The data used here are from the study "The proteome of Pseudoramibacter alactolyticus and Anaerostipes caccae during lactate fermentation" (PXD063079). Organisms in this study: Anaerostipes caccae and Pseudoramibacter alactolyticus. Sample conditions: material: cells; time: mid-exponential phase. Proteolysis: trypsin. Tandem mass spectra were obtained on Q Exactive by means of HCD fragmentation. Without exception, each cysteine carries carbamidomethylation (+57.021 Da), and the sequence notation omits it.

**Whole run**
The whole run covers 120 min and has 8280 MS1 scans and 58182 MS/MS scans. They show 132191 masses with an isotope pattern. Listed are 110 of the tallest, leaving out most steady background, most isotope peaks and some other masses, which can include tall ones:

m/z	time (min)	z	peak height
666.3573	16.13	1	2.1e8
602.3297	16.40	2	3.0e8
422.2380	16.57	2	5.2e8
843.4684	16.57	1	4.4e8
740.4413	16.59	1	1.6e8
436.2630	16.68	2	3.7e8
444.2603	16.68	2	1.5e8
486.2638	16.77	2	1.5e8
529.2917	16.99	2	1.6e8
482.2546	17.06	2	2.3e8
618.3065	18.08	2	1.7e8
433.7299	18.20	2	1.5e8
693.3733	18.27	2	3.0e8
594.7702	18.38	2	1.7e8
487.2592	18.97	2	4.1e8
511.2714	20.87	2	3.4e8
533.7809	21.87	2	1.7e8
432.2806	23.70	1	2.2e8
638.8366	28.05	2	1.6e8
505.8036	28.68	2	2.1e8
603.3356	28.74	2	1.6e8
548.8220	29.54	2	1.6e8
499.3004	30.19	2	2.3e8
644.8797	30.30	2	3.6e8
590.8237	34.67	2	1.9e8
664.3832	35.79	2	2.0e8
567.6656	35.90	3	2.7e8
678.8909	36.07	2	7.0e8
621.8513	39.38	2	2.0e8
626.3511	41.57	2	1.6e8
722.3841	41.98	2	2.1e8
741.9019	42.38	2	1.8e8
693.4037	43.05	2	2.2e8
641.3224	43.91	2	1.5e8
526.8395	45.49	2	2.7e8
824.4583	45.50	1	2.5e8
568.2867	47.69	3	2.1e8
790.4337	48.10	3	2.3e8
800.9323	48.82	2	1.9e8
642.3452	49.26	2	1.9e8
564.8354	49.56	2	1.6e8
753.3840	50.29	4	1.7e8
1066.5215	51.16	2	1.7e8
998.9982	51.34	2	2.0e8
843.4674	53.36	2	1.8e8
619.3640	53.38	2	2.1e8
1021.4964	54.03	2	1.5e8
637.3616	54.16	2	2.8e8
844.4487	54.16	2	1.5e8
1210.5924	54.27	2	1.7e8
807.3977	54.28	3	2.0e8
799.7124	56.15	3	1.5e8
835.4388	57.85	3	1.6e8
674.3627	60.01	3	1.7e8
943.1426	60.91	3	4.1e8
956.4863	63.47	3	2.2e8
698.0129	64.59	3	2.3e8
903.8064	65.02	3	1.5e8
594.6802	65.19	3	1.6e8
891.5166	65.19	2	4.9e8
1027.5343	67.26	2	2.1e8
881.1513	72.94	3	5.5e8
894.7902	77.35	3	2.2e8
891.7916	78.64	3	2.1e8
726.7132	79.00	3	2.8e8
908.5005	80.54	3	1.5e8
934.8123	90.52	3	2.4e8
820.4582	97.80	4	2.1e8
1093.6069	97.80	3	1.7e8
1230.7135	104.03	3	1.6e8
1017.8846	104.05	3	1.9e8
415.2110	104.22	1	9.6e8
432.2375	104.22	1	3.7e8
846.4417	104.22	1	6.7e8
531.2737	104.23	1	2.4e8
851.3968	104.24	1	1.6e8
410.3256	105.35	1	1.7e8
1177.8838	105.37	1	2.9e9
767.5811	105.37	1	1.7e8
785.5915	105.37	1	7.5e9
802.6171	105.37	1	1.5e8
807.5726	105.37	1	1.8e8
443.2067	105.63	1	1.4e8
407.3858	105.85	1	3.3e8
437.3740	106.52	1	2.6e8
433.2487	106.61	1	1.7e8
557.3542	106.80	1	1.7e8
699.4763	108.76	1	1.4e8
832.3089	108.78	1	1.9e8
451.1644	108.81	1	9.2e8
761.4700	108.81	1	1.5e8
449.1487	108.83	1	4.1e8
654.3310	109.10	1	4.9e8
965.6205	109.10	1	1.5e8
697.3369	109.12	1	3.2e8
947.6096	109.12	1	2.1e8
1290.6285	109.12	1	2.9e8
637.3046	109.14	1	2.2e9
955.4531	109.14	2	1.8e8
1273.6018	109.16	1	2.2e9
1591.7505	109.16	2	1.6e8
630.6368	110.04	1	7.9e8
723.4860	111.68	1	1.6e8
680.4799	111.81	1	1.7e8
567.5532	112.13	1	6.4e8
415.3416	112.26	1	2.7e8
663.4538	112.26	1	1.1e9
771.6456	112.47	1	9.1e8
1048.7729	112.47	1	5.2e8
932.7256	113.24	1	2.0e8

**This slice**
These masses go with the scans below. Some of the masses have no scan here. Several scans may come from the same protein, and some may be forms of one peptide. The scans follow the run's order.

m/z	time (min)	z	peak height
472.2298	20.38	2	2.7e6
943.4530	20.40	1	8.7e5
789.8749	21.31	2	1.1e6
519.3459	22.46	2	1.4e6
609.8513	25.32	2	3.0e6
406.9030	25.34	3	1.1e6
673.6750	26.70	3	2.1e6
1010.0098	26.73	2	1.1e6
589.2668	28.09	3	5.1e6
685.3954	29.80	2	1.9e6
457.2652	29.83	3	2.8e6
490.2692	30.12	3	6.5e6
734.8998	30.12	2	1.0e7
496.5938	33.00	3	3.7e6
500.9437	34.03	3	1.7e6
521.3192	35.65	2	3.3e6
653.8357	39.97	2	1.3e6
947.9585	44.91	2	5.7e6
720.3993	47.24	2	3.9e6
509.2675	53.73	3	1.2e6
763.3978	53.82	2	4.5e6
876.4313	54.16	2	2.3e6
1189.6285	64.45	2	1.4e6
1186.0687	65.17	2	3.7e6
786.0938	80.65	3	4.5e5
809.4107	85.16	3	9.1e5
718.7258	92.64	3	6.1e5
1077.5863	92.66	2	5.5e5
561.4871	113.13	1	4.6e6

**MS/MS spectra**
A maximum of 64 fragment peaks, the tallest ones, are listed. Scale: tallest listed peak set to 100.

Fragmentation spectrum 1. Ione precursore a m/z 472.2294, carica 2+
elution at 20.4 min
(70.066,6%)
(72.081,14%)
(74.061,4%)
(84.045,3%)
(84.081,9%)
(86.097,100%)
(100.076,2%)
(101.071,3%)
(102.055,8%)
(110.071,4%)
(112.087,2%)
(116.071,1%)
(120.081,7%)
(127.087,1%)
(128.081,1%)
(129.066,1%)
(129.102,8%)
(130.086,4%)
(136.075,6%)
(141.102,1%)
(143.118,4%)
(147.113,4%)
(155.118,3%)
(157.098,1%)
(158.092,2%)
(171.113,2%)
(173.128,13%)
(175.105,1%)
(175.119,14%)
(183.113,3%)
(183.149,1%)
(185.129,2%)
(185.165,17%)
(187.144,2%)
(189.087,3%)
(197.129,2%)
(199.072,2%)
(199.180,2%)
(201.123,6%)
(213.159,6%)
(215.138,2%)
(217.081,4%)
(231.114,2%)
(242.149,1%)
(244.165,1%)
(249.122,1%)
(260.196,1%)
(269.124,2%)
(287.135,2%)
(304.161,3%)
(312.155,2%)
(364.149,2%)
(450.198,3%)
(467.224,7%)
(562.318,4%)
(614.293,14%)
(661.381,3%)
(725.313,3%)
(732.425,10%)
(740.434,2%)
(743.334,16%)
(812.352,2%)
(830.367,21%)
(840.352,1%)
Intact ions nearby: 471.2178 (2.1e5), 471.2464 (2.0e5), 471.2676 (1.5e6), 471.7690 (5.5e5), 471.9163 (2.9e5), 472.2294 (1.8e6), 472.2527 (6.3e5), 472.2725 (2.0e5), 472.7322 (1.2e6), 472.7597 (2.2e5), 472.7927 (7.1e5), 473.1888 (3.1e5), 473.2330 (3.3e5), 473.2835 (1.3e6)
Peak assignments: 175.119 -> y1, 304.161 -> y2, 467.224 -> y3, 614.293 -> y4, 743.334 -> y5, 830.367 -> y6, 201.123 -> b2, 158.092 -> y1-17, 287.135 -> y2-17, 450.198 -> y3-17, 812.352 -> y6-18, 183.113 -> b2-18, 312.155 -> b3-18, 173.128 -> a2, 189.087 -> internal-SE-28, 199.072 -> internal-SE-18, 217.081 -> internal-SE, 364.149 -> internal-SEF, 84.045 -> immonium E-18, 86.097 -> immonium L/I, 102.055 -> immonium E, 112.087 -> immonium R-17, 120.081 -> immonium F, 136.075 -> immonium Y
What it could be: {"LSEFYER": "firm"}

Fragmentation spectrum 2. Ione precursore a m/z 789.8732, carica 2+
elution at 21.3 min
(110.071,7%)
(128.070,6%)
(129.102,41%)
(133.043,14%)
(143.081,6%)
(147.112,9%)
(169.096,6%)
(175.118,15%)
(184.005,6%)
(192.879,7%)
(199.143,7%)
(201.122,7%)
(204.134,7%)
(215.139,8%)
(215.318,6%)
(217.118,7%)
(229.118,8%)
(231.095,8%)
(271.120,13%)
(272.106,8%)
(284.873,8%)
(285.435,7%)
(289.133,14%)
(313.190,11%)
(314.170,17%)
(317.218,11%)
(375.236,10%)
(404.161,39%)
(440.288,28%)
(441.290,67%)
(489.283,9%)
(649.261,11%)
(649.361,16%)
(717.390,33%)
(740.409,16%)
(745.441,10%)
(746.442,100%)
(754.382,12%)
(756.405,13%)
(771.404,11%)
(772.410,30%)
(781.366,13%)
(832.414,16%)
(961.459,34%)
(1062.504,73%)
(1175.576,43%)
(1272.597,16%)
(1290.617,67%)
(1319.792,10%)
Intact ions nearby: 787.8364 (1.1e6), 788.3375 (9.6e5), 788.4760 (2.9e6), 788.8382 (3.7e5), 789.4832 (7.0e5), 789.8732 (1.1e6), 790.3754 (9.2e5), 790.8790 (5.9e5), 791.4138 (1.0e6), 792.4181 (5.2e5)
Peak assignments: 175.118 -> y1, 375.236 -> y3, 489.283 -> y4, 717.390 -> y6, 832.414 -> y7, 961.459 -> y8, 1062.504 -> y9, 1175.576 -> y10, 1290.617 -> y11, 289.133 -> b2, 404.161 -> b3, 1272.597 -> y11-18, 271.120 -> b2-18, 272.106 -> b2-17, 133.043 -> a1, 781.366 -> precursor-17^2, 201.122 -> internal-SL, 215.139 -> internal-LT, 229.118 -> internal-DL, 231.095 -> internal-TE
What it could be: {"CKDLTEDEVNSLR": "firm"}

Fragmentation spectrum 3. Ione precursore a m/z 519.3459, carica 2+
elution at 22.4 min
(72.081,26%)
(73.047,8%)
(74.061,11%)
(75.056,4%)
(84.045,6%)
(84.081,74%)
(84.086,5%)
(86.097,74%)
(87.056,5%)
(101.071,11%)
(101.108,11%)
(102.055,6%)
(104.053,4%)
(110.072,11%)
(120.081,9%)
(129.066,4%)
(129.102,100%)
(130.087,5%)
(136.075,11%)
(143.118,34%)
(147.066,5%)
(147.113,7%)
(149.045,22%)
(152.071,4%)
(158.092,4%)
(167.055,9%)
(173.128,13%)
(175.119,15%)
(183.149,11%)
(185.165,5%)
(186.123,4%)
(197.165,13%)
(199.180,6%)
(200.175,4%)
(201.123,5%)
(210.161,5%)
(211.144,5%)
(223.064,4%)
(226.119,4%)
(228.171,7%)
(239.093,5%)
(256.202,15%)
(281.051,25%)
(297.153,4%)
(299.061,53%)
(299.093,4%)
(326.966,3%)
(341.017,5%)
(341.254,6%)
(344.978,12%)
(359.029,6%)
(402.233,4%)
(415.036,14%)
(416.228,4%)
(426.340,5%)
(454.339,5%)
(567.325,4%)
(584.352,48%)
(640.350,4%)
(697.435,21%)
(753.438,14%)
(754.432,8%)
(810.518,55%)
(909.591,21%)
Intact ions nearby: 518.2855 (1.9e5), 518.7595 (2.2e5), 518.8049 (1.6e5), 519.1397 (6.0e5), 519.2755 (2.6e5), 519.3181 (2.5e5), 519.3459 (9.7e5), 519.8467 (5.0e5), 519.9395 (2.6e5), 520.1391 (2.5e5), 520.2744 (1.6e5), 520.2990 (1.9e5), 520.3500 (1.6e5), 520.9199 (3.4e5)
Peak assignments: 175.119 -> y1, 584.352 -> y5, 697.435 -> y6, 810.518 -> y7, 909.591 -> y8, 228.171 -> b2, 341.254 -> b3, 454.339 -> b4, 158.092 -> y1-17, 567.325 -> y5-17, 210.161 -> b2-18, 211.144 -> b2-17, 101.108 -> a1, 200.175 -> a2, 72.081 -> immonium V, 84.045 -> immonium Q-17, 84.081 -> immonium K-17, 86.097 -> immonium L/I, 101.071 -> immonium Q
What it could be: {"KVILPQAIR": "good"}

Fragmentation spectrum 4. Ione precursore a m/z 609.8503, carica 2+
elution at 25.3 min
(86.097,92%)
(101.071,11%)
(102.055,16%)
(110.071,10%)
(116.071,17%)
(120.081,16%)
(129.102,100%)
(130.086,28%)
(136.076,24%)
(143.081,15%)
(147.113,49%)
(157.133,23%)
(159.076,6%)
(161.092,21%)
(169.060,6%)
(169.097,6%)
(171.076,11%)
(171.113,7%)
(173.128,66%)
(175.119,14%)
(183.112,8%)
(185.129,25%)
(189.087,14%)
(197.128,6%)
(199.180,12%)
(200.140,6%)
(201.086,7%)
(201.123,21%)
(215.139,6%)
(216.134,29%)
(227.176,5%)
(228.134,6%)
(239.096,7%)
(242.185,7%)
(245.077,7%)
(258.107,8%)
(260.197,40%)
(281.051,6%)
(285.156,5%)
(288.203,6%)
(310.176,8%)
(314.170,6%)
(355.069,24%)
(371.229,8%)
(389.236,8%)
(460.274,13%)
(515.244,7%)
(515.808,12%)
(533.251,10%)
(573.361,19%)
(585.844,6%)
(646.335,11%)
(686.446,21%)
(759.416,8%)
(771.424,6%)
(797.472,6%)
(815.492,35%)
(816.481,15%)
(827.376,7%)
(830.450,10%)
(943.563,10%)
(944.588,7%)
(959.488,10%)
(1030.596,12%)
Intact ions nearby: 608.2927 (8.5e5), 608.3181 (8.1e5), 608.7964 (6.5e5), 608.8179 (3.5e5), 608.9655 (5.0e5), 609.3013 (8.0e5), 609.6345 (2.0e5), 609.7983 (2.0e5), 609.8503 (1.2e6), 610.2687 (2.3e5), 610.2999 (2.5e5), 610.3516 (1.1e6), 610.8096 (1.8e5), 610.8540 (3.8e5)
Peak assignments: 147.113 -> y1, 260.197 -> y2, 389.236 -> y3, 460.274 -> y4, 573.361 -> y5, 686.446 -> y6, 815.492 -> y7, 943.563 -> y8, 1030.596 -> y9, 515.808 -> y9^2, 189.087 -> b2, 533.251 -> b5, 646.335 -> b6, 759.416 -> b7, 830.450 -> b8, 959.488 -> b9, 129.102 -> y1-18, 130.086 -> y1-17, 242.185 -> y2-18, 371.229 -> y3-18, 797.472 -> y7-18, 171.076 -> b2-18, 258.107 -> b3-18, 515.244 -> b5-18, 161.092 -> a2, 157.133 -> internal-LA-28, 185.129 -> internal-LA, 199.180 -> internal-IL-28, 201.086 -> internal-AE, 216.134 -> internal-SK, 227.176 -> internal-IL, 314.170 -> internal-LAE, 86.097 -> immonium L/I, 102.055 -> immonium E
What it could be: {"STSKEILAELK": "firm"}

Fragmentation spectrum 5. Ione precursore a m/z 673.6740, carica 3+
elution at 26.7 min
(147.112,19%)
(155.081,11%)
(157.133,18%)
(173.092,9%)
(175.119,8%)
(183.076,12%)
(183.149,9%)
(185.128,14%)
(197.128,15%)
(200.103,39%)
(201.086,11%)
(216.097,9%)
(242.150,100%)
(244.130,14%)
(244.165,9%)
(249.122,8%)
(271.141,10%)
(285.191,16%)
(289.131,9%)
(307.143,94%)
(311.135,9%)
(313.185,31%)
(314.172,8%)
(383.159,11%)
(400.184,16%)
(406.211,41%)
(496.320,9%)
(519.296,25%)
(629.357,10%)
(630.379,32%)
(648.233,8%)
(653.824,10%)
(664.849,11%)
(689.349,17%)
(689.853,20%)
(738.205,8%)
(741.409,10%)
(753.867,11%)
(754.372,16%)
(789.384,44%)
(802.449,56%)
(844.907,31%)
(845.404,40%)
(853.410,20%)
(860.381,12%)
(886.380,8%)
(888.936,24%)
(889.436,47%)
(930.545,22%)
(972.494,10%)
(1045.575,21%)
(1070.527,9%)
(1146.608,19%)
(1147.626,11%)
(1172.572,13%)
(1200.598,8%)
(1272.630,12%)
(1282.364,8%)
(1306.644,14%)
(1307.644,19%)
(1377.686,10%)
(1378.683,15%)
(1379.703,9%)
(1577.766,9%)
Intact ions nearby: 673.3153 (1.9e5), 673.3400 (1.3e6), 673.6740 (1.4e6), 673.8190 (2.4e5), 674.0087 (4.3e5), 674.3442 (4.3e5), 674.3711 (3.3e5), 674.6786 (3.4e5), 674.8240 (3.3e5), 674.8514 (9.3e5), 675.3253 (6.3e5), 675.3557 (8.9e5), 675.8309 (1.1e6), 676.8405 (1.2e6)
Peak assignments: 147.112 -> y1, 307.143 -> y2, 406.211 -> y3, 519.296 -> y4, 802.449 -> y7, 930.545 -> y8, 1045.575 -> y9, 1146.608 -> y10, 1306.644 -> y11, 653.824 -> y11^2, 1377.686 -> y12, 689.349 -> y12^2, 753.867 -> y13^2, 1577.766 -> y14, 789.384 -> y14^2, 853.410 -> y15^2, 888.936 -> y16^2, 242.150 -> b3, 313.185 -> b4, 289.131 -> y2-18, 844.907 -> y15-17^2, 972.494 -> y18-17^2, 285.191 -> a4, 157.133 -> internal-AL-28, 173.092 -> internal-AE-28, 183.076 -> internal-AE-18, 185.128 -> internal-AL, 200.103 -> internal-AQ, 201.086 -> internal-AE, 244.130 -> internal-DK, 271.141 -> internal-AQA, 400.184 -> internal-AQAE, 689.853 -> y12^2+i, 754.372 -> y13^2+i, 845.404 -> y15-17^2+i, 889.436 -> y16^2+i, 1307.644 -> y11+i, 1378.683 -> y12+i
What it could be: {"GALAQAEACTDKPSVLVCK selected as M+1": "firm"}

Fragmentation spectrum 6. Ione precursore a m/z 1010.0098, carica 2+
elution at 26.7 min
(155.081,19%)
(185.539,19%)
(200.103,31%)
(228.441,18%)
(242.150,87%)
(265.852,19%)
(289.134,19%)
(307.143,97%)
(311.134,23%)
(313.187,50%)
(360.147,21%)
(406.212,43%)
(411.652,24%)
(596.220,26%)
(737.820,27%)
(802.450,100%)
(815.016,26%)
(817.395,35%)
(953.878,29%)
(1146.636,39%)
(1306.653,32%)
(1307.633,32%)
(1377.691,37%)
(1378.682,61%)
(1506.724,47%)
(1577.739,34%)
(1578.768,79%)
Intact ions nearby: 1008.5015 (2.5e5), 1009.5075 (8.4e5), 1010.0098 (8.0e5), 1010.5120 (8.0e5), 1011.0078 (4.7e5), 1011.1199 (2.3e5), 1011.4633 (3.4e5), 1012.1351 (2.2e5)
Peak assignments: 307.143 -> y2, 406.212 -> y3, 802.450 -> y7, 1306.653 -> y11, 1377.691 -> y12, 1506.724 -> y13, 242.150 -> b3, 313.187 -> b4, 289.134 -> y2-18, 200.103 -> internal-AQ, 1378.682 -> y12+i
What it could be: {"GALAQAEACTDKPSVLVCK selected as M+1": "firm"}

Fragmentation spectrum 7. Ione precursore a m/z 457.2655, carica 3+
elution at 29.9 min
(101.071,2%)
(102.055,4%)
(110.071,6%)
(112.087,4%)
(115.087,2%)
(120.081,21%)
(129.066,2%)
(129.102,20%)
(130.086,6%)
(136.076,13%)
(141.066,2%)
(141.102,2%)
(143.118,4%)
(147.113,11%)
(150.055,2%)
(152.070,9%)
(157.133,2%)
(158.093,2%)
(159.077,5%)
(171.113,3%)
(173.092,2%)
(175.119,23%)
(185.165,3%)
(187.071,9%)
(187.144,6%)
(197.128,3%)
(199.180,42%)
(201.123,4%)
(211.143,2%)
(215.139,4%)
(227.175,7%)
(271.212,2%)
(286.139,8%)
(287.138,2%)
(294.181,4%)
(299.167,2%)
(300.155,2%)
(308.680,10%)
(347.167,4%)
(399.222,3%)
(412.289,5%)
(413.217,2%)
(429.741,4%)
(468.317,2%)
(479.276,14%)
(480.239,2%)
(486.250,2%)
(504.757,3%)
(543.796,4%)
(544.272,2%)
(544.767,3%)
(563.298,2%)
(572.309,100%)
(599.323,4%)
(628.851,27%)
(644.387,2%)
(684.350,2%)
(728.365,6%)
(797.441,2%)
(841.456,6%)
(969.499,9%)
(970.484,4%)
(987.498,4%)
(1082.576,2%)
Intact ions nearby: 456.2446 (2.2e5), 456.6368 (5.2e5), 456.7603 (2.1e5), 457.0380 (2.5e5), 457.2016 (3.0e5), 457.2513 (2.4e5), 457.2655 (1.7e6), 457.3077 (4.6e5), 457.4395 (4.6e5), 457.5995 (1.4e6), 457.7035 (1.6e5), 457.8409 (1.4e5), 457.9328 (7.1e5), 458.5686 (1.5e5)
Peak assignments: 175.119 -> y1, 347.167 -> y3, 308.680 -> y5^2, 429.741 -> y7^2, 479.276 -> y8^2, 543.796 -> y9^2, 572.309 -> y10^2, 628.851 -> y11^2, 227.175 -> b2, 158.093 -> y1-17, 599.323 -> y5-17, 728.365 -> y6-17, 841.456 -> y7-17, 563.298 -> y10-18^2, 199.180 -> a2, 143.118 -> internal-IG-28, 159.077 -> internal-GE-28, 171.113 -> internal-IG, 187.071 -> internal-GE, 286.139 -> internal-GEV, 300.155 -> internal-IGE, 399.222 -> internal-IGEV, 102.055 -> immonium E, 112.087 -> immonium R-17
What it could be: {"IIGEVIELRGDR": "firm"}

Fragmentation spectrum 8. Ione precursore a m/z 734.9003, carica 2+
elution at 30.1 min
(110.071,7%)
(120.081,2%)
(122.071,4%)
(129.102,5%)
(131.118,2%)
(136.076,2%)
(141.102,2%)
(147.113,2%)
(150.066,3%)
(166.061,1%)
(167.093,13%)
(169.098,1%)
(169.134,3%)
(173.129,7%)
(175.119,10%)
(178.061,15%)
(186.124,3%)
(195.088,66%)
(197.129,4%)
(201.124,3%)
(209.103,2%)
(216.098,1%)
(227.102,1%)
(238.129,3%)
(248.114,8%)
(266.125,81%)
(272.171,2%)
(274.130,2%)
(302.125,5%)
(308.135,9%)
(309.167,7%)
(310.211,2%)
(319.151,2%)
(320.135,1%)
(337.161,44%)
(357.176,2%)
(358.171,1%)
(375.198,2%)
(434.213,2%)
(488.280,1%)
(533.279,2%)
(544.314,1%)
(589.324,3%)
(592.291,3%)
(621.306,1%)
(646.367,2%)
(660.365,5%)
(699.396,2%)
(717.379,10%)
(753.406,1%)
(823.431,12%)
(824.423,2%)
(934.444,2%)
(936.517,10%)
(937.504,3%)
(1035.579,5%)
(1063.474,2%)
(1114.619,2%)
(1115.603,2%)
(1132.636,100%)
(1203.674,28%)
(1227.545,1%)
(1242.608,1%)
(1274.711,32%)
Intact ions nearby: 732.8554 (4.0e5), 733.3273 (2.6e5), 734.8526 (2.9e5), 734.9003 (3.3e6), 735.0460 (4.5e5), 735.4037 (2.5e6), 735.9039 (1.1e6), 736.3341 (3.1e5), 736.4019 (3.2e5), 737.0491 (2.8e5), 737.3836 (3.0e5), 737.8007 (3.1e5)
Peak assignments: 175.119 -> y1, 375.198 -> y3, 488.280 -> y4, 589.324 -> y5, 660.365 -> y6, 823.431 -> y7, 936.517 -> y8, 1035.579 -> y9, 1132.636 -> y10, 1203.674 -> y11, 1274.711 -> y12, 195.088 -> b2, 266.125 -> b3, 337.161 -> b4, 434.213 -> b5, 533.279 -> b6, 646.367 -> b7, 358.171 -> y3-17, 1114.619 -> y10-18, 1115.603 -> y10-17, 248.114 -> b3-18, 319.151 -> b4-18, 167.093 -> a2, 238.129 -> a3, 309.167 -> a4, 141.102 -> internal-AP-28, 169.098 -> internal-AP, 169.134 -> internal-PV-28, 197.129 -> internal-PV, 209.103 -> internal-HA, 310.211 -> internal-PVL, 544.314 -> internal-PVLYA, 110.071 -> immonium H, 136.076 -> immonium Y
What it could be: {"GHAAPVLYATLAER": "firm"}

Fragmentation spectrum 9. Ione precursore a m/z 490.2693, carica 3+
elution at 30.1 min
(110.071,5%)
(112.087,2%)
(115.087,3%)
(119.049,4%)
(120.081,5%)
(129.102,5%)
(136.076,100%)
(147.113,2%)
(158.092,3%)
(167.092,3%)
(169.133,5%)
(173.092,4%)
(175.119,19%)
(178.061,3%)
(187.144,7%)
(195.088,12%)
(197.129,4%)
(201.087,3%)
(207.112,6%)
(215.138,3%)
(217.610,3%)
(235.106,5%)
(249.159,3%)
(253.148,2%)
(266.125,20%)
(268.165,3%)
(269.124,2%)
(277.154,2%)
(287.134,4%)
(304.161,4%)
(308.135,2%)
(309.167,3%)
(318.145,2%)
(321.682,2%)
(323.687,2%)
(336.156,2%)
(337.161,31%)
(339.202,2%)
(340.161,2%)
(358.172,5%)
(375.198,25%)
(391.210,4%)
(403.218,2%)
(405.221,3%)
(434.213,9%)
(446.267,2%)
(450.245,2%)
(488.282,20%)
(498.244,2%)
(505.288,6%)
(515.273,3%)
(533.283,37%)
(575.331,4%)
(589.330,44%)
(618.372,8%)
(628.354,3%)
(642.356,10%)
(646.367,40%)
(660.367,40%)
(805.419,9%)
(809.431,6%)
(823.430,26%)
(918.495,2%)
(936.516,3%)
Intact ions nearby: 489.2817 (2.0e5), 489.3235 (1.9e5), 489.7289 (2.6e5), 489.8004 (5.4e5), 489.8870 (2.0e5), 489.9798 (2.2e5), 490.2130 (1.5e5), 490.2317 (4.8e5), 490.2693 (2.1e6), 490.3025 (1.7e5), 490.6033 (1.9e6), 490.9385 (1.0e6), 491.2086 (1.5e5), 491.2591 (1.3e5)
Same neutral mass as scan 8, in a different charge state and at about the same time. Shared peaks include scan 8's b7, y1, y3, y4, y5, y6, y7 and y8.
Peak assignments: 175.119 -> y1, 304.161 -> y2, 375.198 -> y3, 488.282 -> y4, 589.330 -> y5, 660.367 -> y6, 823.430 -> y7, 936.516 -> y8, 195.088 -> b2, 266.125 -> b3, 337.161 -> b4, 434.213 -> b5, 217.610 -> b5^2, 533.283 -> b6, 646.367 -> b7, 323.687 -> b7^2, 809.431 -> b8, 405.221 -> b8^2, 158.092 -> y1-17, 287.134 -> y2-17, 358.172 -> y3-17, 642.356 -> y6-18, 321.682 -> y6-18^2, 805.419 -> y7-18, 403.218 -> y7-18^2, 515.273 -> b6-18, 628.354 -> b7-18, 167.092 -> a2, 309.167 -> a4, 505.288 -> a6, 618.372 -> a7, 169.133 -> internal-PV-28, 173.092 -> internal-AT, 187.144 -> internal-TL-28, 197.129 -> internal-PV, 201.087 -> internal-AE, 207.112 -> internal-YA-28, 215.138 -> internal-TL, 235.106 -> internal-YA, 249.159 -> internal-LY-28, 268.165 -> internal-APV, 277.154 -> internal-LY, 318.145 -> internal-YAT-18, 336.156 -> internal-YAT, 339.202 -> internal-AAPV, 110.071 -> immonium H, 112.087 -> immonium R-17, 136.076 -> immonium Y
What it could be: {"GHAAPVLYATLAER": "firm"}

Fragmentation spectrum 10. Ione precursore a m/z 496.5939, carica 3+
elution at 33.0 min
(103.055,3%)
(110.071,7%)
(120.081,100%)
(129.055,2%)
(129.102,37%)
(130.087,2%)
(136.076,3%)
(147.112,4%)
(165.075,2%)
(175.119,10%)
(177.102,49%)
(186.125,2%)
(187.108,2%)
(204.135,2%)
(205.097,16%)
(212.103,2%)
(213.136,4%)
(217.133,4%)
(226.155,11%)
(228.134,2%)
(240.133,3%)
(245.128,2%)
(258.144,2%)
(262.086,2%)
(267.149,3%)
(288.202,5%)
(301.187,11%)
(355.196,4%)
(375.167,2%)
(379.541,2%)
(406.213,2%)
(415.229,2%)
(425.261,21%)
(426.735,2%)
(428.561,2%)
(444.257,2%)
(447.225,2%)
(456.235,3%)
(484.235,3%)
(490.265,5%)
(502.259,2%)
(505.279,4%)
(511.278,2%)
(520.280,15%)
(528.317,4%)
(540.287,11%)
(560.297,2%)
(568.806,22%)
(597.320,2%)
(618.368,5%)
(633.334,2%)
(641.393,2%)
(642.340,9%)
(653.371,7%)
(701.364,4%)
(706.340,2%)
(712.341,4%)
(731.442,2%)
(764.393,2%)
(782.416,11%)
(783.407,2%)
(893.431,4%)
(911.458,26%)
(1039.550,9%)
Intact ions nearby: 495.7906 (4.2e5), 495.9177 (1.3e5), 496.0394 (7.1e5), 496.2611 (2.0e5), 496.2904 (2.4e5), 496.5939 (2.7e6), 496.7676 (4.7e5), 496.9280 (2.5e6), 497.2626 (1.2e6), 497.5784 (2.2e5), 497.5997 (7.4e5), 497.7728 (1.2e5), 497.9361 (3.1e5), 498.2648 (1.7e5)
Peak assignments: 175.119 -> y1, 288.202 -> y2, 425.261 -> y3, 213.136 -> y3^2, 540.287 -> y4, 653.371 -> y5, 782.416 -> y6, 911.458 -> y7, 456.235 -> y7^2, 1039.550 -> y8, 520.280 -> y8^2, 568.806 -> y9^2, 379.541 -> y9^3, 642.340 -> y10^2, 428.561 -> y10^3, 205.097 -> b2, 447.225 -> y7-18^2, 511.278 -> y8-18^2, 633.334 -> y10-18^2, 177.102 -> a2, 217.133 -> internal-FP-28, 226.155 -> internal-PK, 240.133 -> internal-KE-18, 245.128 -> internal-FP, 258.144 -> internal-KE, 355.196 -> internal-PKE, 597.320 -> internal-PKEEL, 110.071 -> immonium H, 120.081 -> immonium F
What it could be: {"GFFPKEELDHLR": "firm"}

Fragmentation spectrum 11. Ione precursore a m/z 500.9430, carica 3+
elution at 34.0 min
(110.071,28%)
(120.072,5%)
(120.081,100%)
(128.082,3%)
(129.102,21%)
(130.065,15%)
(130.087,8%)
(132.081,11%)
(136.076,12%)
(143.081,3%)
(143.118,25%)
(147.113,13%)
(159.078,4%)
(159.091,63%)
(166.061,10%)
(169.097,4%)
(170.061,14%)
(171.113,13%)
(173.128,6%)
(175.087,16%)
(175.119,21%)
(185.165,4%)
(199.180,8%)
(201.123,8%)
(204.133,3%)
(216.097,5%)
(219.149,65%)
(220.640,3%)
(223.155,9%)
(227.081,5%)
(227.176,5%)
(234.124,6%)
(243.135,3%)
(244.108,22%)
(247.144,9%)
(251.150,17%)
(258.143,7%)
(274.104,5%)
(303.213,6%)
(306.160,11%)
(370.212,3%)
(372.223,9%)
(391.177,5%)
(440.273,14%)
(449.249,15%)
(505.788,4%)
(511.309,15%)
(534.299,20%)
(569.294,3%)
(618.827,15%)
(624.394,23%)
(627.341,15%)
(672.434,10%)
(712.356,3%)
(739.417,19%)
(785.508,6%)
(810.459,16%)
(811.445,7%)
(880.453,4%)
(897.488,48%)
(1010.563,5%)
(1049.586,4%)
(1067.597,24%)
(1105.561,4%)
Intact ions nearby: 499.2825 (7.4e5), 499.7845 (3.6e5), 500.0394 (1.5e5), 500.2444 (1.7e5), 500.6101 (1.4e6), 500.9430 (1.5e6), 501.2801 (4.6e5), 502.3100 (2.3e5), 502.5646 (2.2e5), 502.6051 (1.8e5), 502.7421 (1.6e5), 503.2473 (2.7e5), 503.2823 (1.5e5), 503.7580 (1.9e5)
Peak assignments: 175.119 -> y1, 303.213 -> y2, 440.273 -> y3, 220.640 -> y3^2, 511.309 -> y4, 624.394 -> y5, 739.417 -> y6, 370.212 -> y6^2, 810.459 -> y7, 897.488 -> y8, 449.249 -> y8^2, 1010.563 -> y9, 505.788 -> y9^2, 1067.597 -> y10, 534.299 -> y10^2, 627.341 -> y11^2, 247.144 -> b2, 880.453 -> y8-17, 1049.586 -> y10-18, 618.827 -> y11-17^2, 219.149 -> a2, 143.118 -> internal-GL-28, 159.078 -> internal-SA, 171.113 -> internal-GL, 173.128 -> internal-LS-28, 201.123 -> internal-LS, 244.108 -> internal-WG, 258.143 -> internal-GLS, 274.104 -> internal-SAD, 391.177 -> internal-FWG, 110.071 -> immonium H, 120.081 -> immonium F, 159.091 -> immonium W
What it could be: {"VFWGLSADLAHKR selected as M+1": "firm"}

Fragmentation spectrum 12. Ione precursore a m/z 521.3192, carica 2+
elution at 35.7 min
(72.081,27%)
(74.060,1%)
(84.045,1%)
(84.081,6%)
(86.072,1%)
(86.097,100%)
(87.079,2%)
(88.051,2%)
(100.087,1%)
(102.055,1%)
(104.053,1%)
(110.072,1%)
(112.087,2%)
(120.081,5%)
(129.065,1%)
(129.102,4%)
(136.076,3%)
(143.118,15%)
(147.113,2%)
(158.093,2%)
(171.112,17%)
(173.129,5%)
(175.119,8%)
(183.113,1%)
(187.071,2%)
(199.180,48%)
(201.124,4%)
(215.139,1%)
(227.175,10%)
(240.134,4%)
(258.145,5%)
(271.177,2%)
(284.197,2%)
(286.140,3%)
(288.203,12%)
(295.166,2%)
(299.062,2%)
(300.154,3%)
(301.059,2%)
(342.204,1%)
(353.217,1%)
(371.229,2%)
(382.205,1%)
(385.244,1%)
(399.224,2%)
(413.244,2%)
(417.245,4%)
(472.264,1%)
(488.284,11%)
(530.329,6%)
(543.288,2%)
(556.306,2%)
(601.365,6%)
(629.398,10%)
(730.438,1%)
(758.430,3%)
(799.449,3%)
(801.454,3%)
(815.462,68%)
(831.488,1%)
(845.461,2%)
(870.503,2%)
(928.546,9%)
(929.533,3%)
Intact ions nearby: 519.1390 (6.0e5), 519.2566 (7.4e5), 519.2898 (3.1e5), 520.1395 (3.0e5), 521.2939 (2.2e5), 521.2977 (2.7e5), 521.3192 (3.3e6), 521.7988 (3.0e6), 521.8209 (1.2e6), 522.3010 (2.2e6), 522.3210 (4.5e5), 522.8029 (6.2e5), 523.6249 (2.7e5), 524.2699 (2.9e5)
Peak assignments: 175.119 -> y1, 288.203 -> y2, 417.245 -> y3, 530.329 -> y4, 629.398 -> y5, 815.462 -> y7, 928.546 -> y8, 227.175 -> b2, 284.197 -> b3, 413.244 -> b4, 158.093 -> y1-17, 271.177 -> y2-17, 199.180 -> a2, 385.244 -> a4, 143.118 -> internal-IG-28, 171.112 -> internal-IG, 187.071 -> internal-GE, 286.140 -> internal-GEV, 300.154 -> internal-IGE, 342.204 -> internal-EVI, 399.224 -> internal-IGEV, 72.081 -> immonium V, 84.045 -> immonium E-18, 86.097 -> immonium L/I, 102.055 -> immonium E, 112.087 -> immonium R-17
What it could be: {"IIGEVIELR": "firm"}

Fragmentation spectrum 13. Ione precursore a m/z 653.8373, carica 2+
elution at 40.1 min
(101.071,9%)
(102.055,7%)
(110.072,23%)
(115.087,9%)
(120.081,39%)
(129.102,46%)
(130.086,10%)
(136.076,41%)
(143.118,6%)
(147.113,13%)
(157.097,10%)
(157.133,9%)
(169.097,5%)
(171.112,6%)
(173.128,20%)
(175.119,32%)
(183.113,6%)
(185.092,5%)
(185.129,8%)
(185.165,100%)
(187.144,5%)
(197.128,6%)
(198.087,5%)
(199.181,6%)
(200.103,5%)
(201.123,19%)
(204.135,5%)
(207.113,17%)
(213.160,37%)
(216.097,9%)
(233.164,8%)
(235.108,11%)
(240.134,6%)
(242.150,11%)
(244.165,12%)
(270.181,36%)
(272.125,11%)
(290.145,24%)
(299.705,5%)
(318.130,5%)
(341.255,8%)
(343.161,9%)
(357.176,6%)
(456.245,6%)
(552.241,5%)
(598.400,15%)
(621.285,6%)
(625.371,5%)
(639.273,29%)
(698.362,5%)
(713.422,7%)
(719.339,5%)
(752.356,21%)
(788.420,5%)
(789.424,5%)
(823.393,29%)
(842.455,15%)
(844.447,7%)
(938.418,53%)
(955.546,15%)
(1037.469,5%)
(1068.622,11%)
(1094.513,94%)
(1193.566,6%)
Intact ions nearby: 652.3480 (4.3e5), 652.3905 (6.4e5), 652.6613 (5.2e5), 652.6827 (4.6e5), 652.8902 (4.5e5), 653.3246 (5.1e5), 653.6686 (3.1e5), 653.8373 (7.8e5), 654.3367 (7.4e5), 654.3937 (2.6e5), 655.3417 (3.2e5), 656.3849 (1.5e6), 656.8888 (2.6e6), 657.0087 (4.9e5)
Peak assignments: 175.119 -> y1, 290.145 -> y2, 552.241 -> y4, 639.273 -> y5, 752.356 -> y6, 823.393 -> y7, 938.418 -> y8, 1094.513 -> y10, 213.160 -> b2, 270.181 -> b3, 185.165 -> a2, 129.102 -> internal-VG-28, 157.097 -> internal-VG, 157.133 -> internal-AL-28, 173.128 -> internal-LS-28, 183.113 -> internal-LS-18, 185.129 -> internal-AL, 201.123 -> internal-LS, 207.113 -> internal-SF-28, 235.108 -> internal-SF, 272.125 -> internal-GVD, 343.161 -> internal-GVDA, 120.081 -> immonium F
What it could be: {"LVGVDALSFDDR": "firm"}

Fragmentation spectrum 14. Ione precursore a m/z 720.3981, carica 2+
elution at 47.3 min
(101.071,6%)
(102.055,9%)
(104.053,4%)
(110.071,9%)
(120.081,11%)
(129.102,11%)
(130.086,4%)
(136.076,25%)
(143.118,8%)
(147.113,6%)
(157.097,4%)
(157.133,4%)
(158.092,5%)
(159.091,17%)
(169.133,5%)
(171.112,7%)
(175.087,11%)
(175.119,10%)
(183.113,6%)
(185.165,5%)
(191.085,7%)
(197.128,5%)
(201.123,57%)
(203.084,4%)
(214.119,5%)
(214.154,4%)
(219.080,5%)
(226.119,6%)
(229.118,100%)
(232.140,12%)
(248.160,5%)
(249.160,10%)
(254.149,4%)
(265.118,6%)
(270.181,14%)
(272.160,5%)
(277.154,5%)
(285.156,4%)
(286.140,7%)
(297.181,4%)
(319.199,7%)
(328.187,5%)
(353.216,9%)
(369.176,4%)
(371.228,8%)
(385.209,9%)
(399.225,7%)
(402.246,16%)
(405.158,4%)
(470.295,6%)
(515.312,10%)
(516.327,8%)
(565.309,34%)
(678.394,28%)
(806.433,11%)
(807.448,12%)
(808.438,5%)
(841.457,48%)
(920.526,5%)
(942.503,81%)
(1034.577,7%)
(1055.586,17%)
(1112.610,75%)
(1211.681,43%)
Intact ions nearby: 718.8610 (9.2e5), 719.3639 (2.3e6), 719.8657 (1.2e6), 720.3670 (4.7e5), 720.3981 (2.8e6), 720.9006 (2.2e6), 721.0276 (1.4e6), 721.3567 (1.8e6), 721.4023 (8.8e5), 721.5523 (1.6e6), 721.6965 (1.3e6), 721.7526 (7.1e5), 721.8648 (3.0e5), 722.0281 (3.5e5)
Peak assignments: 175.119 -> y1, 232.140 -> y2, 402.246 -> y4, 565.309 -> y5, 678.394 -> y6, 841.457 -> y7, 942.503 -> y8, 1055.586 -> y9, 1112.610 -> y10, 1211.681 -> y11, 229.118 -> b2, 328.187 -> b3, 385.209 -> b4, 158.092 -> y1-17, 201.123 -> a2, 129.102 -> internal-VG-28, 143.118 -> internal-GL-28, 157.097 -> internal-VG, 171.112 -> internal-GL, 249.160 -> internal-YI-28, 254.149 -> internal-GLT-18, 265.118 -> internal-TY, 270.181 -> internal-VGL, 272.160 -> internal-GLT, 277.154 -> internal-YI, 286.140 -> internal-EVG, 371.228 -> internal-VGLT, 399.225 -> internal-EVGL, 102.055 -> immonium E, 136.076 -> immonium Y
What it could be: {"VEVGLTYIYGIGR": "firm"}

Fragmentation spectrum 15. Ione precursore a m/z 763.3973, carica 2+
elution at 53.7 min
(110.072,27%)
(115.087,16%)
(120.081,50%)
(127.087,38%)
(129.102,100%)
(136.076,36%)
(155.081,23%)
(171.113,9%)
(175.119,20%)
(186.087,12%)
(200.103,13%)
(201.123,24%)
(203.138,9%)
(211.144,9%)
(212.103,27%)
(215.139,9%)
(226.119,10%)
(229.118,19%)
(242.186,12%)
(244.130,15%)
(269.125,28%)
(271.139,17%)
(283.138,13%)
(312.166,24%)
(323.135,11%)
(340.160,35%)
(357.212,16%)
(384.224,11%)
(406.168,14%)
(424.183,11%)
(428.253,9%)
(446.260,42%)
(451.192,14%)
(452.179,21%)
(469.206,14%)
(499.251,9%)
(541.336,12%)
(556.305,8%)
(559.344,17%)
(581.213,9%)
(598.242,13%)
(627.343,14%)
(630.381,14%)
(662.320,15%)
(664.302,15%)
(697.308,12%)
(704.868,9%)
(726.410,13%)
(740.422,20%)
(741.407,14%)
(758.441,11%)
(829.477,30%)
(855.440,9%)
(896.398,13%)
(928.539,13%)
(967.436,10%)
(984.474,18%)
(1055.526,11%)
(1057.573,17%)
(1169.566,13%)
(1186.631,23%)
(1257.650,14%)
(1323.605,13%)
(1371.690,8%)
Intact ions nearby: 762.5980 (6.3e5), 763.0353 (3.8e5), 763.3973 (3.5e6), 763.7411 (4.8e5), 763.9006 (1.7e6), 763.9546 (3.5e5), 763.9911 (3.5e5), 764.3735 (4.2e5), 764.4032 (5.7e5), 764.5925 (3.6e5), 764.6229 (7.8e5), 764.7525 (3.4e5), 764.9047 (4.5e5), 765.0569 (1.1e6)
Peak assignments: 203.138 -> y2, 446.260 -> y4, 559.344 -> y5, 630.381 -> y6, 758.441 -> y7, 829.477 -> y8, 928.539 -> y9, 1057.573 -> y10, 1186.631 -> y11, 1257.650 -> y12, 1371.690 -> y13, 155.081 -> b2, 269.125 -> b3, 340.160 -> b4, 469.206 -> b5, 598.242 -> b6, 697.308 -> b7, 896.398 -> b9, 967.436 -> b10, 662.320 -> b13^2, 428.253 -> y4-18, 541.336 -> y5-18, 740.422 -> y7-18, 741.407 -> y7-17, 323.135 -> b4-17, 451.192 -> b5-18, 452.179 -> b5-17, 581.213 -> b6-17, 127.087 -> a2, 312.166 -> a4, 171.113 -> internal-VA, 186.087 -> internal-NA, 200.103 -> internal-AQ, 201.123 -> internal-EV-28, 212.103 -> internal-PN, 229.118 -> internal-EV, 242.186 -> internal-LK, 244.130 -> internal-KD, 271.139 -> internal-AQA, 283.138 -> internal-PNA, 357.212 -> internal-LKD, 384.224 -> internal-AQAL
What it could be: {"GPNAEEVAQALKDLA": "firm"}

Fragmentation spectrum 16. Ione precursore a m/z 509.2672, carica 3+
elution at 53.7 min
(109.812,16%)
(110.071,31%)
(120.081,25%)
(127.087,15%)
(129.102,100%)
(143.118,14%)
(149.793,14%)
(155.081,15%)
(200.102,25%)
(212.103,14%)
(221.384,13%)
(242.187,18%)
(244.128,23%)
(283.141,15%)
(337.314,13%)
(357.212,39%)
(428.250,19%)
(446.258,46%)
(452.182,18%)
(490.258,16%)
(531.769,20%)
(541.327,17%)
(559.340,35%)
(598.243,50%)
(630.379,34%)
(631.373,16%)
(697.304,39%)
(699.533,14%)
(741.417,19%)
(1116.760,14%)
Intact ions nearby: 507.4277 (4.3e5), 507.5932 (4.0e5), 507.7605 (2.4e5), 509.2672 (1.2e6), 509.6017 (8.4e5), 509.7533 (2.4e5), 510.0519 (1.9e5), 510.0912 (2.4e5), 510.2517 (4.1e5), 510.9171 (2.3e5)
The same neutral mass as scan 15, in a different charge state and at about the same time. Recurring here: that scan's b2, b6, b7, y4, y5 and y6.
Peak assignments: 446.258 -> y4, 559.340 -> y5, 630.379 -> y6, 490.258 -> y14^3, 155.081 -> b2, 598.243 -> b6, 697.304 -> b7, 428.250 -> y4-18, 541.327 -> y5-18, 127.087 -> a2, 200.102 -> internal-AQ, 212.103 -> internal-PN, 242.187 -> internal-LK, 244.128 -> internal-KD, 283.141 -> internal-PNA, 357.212 -> internal-LKD
What it could be: {"GPNAEEVAQALKDLA": "good"}

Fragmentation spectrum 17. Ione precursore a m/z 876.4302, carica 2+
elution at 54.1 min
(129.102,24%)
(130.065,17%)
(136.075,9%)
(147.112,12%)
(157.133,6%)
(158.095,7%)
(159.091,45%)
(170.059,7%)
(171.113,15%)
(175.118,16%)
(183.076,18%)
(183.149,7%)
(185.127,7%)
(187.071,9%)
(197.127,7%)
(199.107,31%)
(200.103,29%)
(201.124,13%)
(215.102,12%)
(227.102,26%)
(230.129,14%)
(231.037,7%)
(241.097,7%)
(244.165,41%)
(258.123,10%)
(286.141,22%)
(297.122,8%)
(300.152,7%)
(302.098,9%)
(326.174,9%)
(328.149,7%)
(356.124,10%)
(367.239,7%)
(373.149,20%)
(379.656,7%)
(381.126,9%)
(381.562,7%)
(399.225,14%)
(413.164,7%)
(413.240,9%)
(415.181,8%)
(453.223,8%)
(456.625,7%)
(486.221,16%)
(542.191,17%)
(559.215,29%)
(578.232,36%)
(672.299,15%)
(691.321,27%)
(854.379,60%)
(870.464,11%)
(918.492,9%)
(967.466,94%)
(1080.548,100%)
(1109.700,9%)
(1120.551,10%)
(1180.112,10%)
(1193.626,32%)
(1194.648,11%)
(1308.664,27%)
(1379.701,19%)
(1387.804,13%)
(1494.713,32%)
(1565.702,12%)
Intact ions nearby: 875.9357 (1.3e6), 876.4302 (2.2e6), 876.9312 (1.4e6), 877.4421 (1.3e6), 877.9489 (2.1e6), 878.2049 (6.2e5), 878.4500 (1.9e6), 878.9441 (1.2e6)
Peak assignments: 175.118 -> y1, 578.232 -> y5, 691.321 -> y6, 854.379 -> y7, 967.466 -> y8, 1080.548 -> y9, 1193.626 -> y10, 1308.664 -> y11, 1379.701 -> y12, 1494.713 -> y13, 258.123 -> b2, 373.149 -> b3, 559.215 -> b5, 672.299 -> b6, 158.095 -> y1-17, 230.129 -> a2, 171.113 -> internal-IG, 187.071 -> internal-AD, 302.098 -> internal-DAD, 413.240 -> internal-ADII, 415.181 -> internal-DADI, 136.075 -> immonium Y, 159.091 -> immonium W
What it could be: {"WADADIIIYIGCGER": "good"}

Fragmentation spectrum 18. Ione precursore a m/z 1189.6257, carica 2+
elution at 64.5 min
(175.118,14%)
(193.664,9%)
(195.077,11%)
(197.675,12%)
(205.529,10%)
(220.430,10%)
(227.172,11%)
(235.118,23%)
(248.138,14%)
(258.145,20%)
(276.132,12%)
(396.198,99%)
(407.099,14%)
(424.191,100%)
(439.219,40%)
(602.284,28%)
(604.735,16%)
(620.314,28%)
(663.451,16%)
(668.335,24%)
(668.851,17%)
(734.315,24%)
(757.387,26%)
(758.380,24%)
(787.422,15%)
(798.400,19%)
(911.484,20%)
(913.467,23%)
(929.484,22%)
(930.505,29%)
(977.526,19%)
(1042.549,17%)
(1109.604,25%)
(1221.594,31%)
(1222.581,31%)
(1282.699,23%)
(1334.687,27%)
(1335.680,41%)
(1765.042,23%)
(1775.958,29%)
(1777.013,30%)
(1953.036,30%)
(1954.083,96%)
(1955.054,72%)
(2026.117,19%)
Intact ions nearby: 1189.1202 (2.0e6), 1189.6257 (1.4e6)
Peak assignments: 439.219 -> y3, 602.284 -> y4, 929.484 -> y7, 1953.036 -> y18, 424.191 -> b5, 1221.594 -> b14, 1334.687 -> b15, 258.145 -> y2-18, 911.484 -> y7-18, 396.198 -> a5, 1335.680 -> b15+i
What it could be: {"AASGHPGGSLSAVEILTLLYYEK selected as M+2": "good"}

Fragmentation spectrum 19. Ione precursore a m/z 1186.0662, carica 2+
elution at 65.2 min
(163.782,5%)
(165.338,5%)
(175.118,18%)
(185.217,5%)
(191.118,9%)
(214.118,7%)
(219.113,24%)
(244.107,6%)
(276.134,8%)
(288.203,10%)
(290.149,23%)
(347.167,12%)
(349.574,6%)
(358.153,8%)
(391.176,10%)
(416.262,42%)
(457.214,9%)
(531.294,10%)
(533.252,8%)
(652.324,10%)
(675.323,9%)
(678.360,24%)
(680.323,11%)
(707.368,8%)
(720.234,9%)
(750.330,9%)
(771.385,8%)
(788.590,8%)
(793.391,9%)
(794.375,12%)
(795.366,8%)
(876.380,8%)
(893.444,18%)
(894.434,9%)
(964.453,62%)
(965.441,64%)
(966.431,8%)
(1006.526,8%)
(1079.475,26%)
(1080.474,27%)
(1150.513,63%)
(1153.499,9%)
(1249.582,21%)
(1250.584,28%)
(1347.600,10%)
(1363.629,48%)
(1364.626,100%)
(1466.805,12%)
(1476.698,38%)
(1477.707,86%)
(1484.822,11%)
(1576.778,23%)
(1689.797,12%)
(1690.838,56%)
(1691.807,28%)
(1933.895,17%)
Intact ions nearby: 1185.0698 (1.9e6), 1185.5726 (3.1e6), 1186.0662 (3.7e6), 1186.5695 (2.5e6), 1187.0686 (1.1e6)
Peak assignments: 175.118 -> y1, 288.203 -> y2, 416.262 -> y3, 531.294 -> y4, 678.360 -> y5, 793.391 -> y6, 964.453 -> y8, 1079.475 -> y9, 1150.513 -> y10, 1249.582 -> y11, 1364.626 -> y12, 1477.707 -> y13, 1576.778 -> y14, 1933.895 -> y17, 219.113 -> b2, 290.149 -> b3, 680.323 -> b6, 794.375 -> b7, 893.444 -> b8, 1006.526 -> b9, 1347.600 -> y12-17, 191.118 -> a2, 652.324 -> a6, 214.118 -> internal-NV, 244.107 -> internal-GW, 276.134 -> internal-AFG, 358.153 -> internal-GWN, 391.176 -> internal-FGW, 1080.474 -> y9+i, 1250.584 -> y11+i
What it could be: {"FAAFGWNVIN(deam)VADGNDFDQLR selected as M+1": "good"}

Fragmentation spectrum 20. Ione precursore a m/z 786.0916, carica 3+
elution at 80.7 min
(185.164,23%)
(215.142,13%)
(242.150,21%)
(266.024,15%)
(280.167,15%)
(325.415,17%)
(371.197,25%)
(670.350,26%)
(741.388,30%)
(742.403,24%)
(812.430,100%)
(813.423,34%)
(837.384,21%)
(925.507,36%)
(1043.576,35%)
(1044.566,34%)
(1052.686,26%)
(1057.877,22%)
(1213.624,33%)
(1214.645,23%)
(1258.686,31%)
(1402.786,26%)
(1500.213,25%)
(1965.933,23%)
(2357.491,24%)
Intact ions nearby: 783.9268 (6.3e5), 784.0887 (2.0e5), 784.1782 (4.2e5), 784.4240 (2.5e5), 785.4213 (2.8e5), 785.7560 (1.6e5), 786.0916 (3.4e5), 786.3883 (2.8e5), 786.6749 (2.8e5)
Peak assignments: 1043.576 -> y10, 371.197 -> b3, 670.350 -> b6, 741.388 -> b7, 812.430 -> b8, 925.507 -> b9
What it could be: {"RVDAVEAAITADVNDALDLLAAK selected as M+2": "good"}

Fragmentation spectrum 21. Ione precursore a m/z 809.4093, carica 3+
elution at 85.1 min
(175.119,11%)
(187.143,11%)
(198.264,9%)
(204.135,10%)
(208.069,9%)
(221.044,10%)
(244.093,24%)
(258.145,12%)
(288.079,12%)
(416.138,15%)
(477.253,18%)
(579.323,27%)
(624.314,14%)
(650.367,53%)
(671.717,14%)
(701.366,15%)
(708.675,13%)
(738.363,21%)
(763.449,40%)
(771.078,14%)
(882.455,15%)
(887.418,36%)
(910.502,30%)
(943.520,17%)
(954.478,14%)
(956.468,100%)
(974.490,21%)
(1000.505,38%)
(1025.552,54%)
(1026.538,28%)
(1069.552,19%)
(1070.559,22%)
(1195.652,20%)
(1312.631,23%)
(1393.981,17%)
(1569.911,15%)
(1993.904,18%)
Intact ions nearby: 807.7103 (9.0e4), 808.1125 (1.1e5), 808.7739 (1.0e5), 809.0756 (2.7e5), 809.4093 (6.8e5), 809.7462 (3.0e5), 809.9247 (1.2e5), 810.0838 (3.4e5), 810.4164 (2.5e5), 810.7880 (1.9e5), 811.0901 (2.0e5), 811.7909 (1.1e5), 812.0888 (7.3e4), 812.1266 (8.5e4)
Peak assignments: 204.135 -> y2, 477.253 -> y4, 624.314 -> y5, 738.363 -> y6, 956.468 -> y8, 1069.552 -> y9, 1312.631 -> y11, 887.418 -> b9, 1000.505 -> b10, 187.143 -> a2, 258.145 -> internal-SLG, 1070.559 -> y9+i
What it could be: {"ITGQSLGDDIIDQIFANFCLGK selected as M+1": "good"}

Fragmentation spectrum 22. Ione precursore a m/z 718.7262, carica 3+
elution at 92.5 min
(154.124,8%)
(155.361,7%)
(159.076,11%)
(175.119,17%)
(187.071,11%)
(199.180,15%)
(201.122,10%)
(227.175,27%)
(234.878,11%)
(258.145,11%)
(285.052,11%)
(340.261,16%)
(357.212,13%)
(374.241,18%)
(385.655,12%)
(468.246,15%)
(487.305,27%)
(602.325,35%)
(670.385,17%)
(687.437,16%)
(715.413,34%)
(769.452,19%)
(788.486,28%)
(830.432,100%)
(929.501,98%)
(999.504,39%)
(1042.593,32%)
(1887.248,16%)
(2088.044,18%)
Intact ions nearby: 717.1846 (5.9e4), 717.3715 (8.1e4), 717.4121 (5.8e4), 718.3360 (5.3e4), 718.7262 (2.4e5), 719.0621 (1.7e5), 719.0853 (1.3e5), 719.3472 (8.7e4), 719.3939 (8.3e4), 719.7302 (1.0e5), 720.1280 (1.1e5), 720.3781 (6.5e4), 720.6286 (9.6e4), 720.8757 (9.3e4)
Peak assignments: 175.119 -> y1, 487.305 -> y4, 602.325 -> y5, 715.413 -> y6, 830.432 -> y7, 929.501 -> y8, 1042.593 -> y9, 201.122 -> b2, 357.212 -> b4, 670.385 -> b7, 769.452 -> b8, 999.504 -> b10, 199.180 -> internal-II-28, 227.175 -> internal-II
What it could be: {"LSVGIEAVDDIIVDLDQALR": "firm"}

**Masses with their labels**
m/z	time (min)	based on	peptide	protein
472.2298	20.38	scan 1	LSEFYER	atpA
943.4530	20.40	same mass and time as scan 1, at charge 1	LSEFYER	atpA
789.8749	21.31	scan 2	CKDLTEDEVNSLR	rpsM
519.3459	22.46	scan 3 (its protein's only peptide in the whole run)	KVILPQAIR	ABC transporter, permease protein (E6MI24) (rests on one peptide)
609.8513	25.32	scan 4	STSKEILAELK	rpsM
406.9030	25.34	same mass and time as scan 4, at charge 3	STSKEILAELK	rpsM
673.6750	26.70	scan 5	GALAQAEACTDKPSVLVCK selected as M+1	Transketolase, thiamine diphosphate binding domain protein (E6MH38)
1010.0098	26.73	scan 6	GALAQAEACTDKPSVLVCK selected as M+1	Transketolase, thiamine diphosphate binding domain protein (E6MH38)
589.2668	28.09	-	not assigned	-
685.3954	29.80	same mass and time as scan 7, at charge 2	IIGEVIELRGDR	atpA
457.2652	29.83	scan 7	IIGEVIELRGDR	atpA
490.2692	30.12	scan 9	GHAAPVLYATLAER	Transketolase, thiamine diphosphate binding domain protein (E6MH38)
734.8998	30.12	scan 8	GHAAPVLYATLAER	Transketolase, thiamine diphosphate binding domain protein (E6MH38)
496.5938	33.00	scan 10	GFFPKEELDHLR	Transketolase, thiamine diphosphate binding domain protein (E6MH38)
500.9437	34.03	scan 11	VFWGLSADLAHKR selected as M+1	atpA
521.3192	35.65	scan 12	IIGEVIELR	atpA
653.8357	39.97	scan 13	LVGVDALSFDDR	atpA
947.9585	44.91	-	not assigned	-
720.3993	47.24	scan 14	VEVGLTYIYGIGR	rpsM
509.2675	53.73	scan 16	GPNAEEVAQALKDLA	Transketolase, thiamine diphosphate binding domain protein (E6MH38)
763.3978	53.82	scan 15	GPNAEEVAQALKDLA	Transketolase, thiamine diphosphate binding domain protein (E6MH38)
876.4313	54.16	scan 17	WADADIIIYIGCGER	atpA
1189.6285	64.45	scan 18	AASGHPGGSLSAVEILTLLYYEK selected as M+2	Transketolase, thiamine diphosphate binding domain protein (E6MH38)
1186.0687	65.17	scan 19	FAAFGWNVIN(deam)VADGNDFDQLR selected as M+1	Transketolase, thiamine diphosphate binding domain protein (E6MH38)
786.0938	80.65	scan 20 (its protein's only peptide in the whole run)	RVDAVEAAITADVNDALDLLAAK selected as M+2	Adenosylcobinamide kinase (E6MI57) (rests on one peptide)
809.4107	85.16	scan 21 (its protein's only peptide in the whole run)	ITGQSLGDDIIDQIFANFCLGK selected as M+1	mnmE (rests on one peptide)
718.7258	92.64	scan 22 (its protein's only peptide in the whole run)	LSVGIEAVDDIIVDLDQALR	O-acetylhomoserine aminocarboxypropyltransferase/cysteine synthase (E6MED3) (rests on one peptide)
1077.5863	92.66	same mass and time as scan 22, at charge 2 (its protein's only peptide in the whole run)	LSVGIEAVDDIIVDLDQALR	O-acetylhomoserine aminocarboxypropyltransferase/cysteine synthase (E6MED3) (rests on one peptide)
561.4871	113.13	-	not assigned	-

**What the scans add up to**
- Scans 1, 7, 11, 12, 13 and 17: 6 peptides of V-type ATP synthase alpha chain (atpA, E6MFQ2). These scans cover residues 41-52, 254-268, 368-374, 417-429 and 482-493 of its 597 residues.
- Scans 2, 4 and 14: 3 peptides of Small ribosomal subunit protein uS13 (rpsM, E6MHK0). These scans cover residues 15-38 and 45-57 of its 122 residues.
- Scans 5, 6, 8, 9, 10, 15, 16, 18 and 19: 6 peptides of Transketolase, thiamine diphosphate binding domain protein (HMP0721_1323, E6MH38). These scans cover residues 34-56, 77-102, 207-246 and 266-280 of its 280 residues.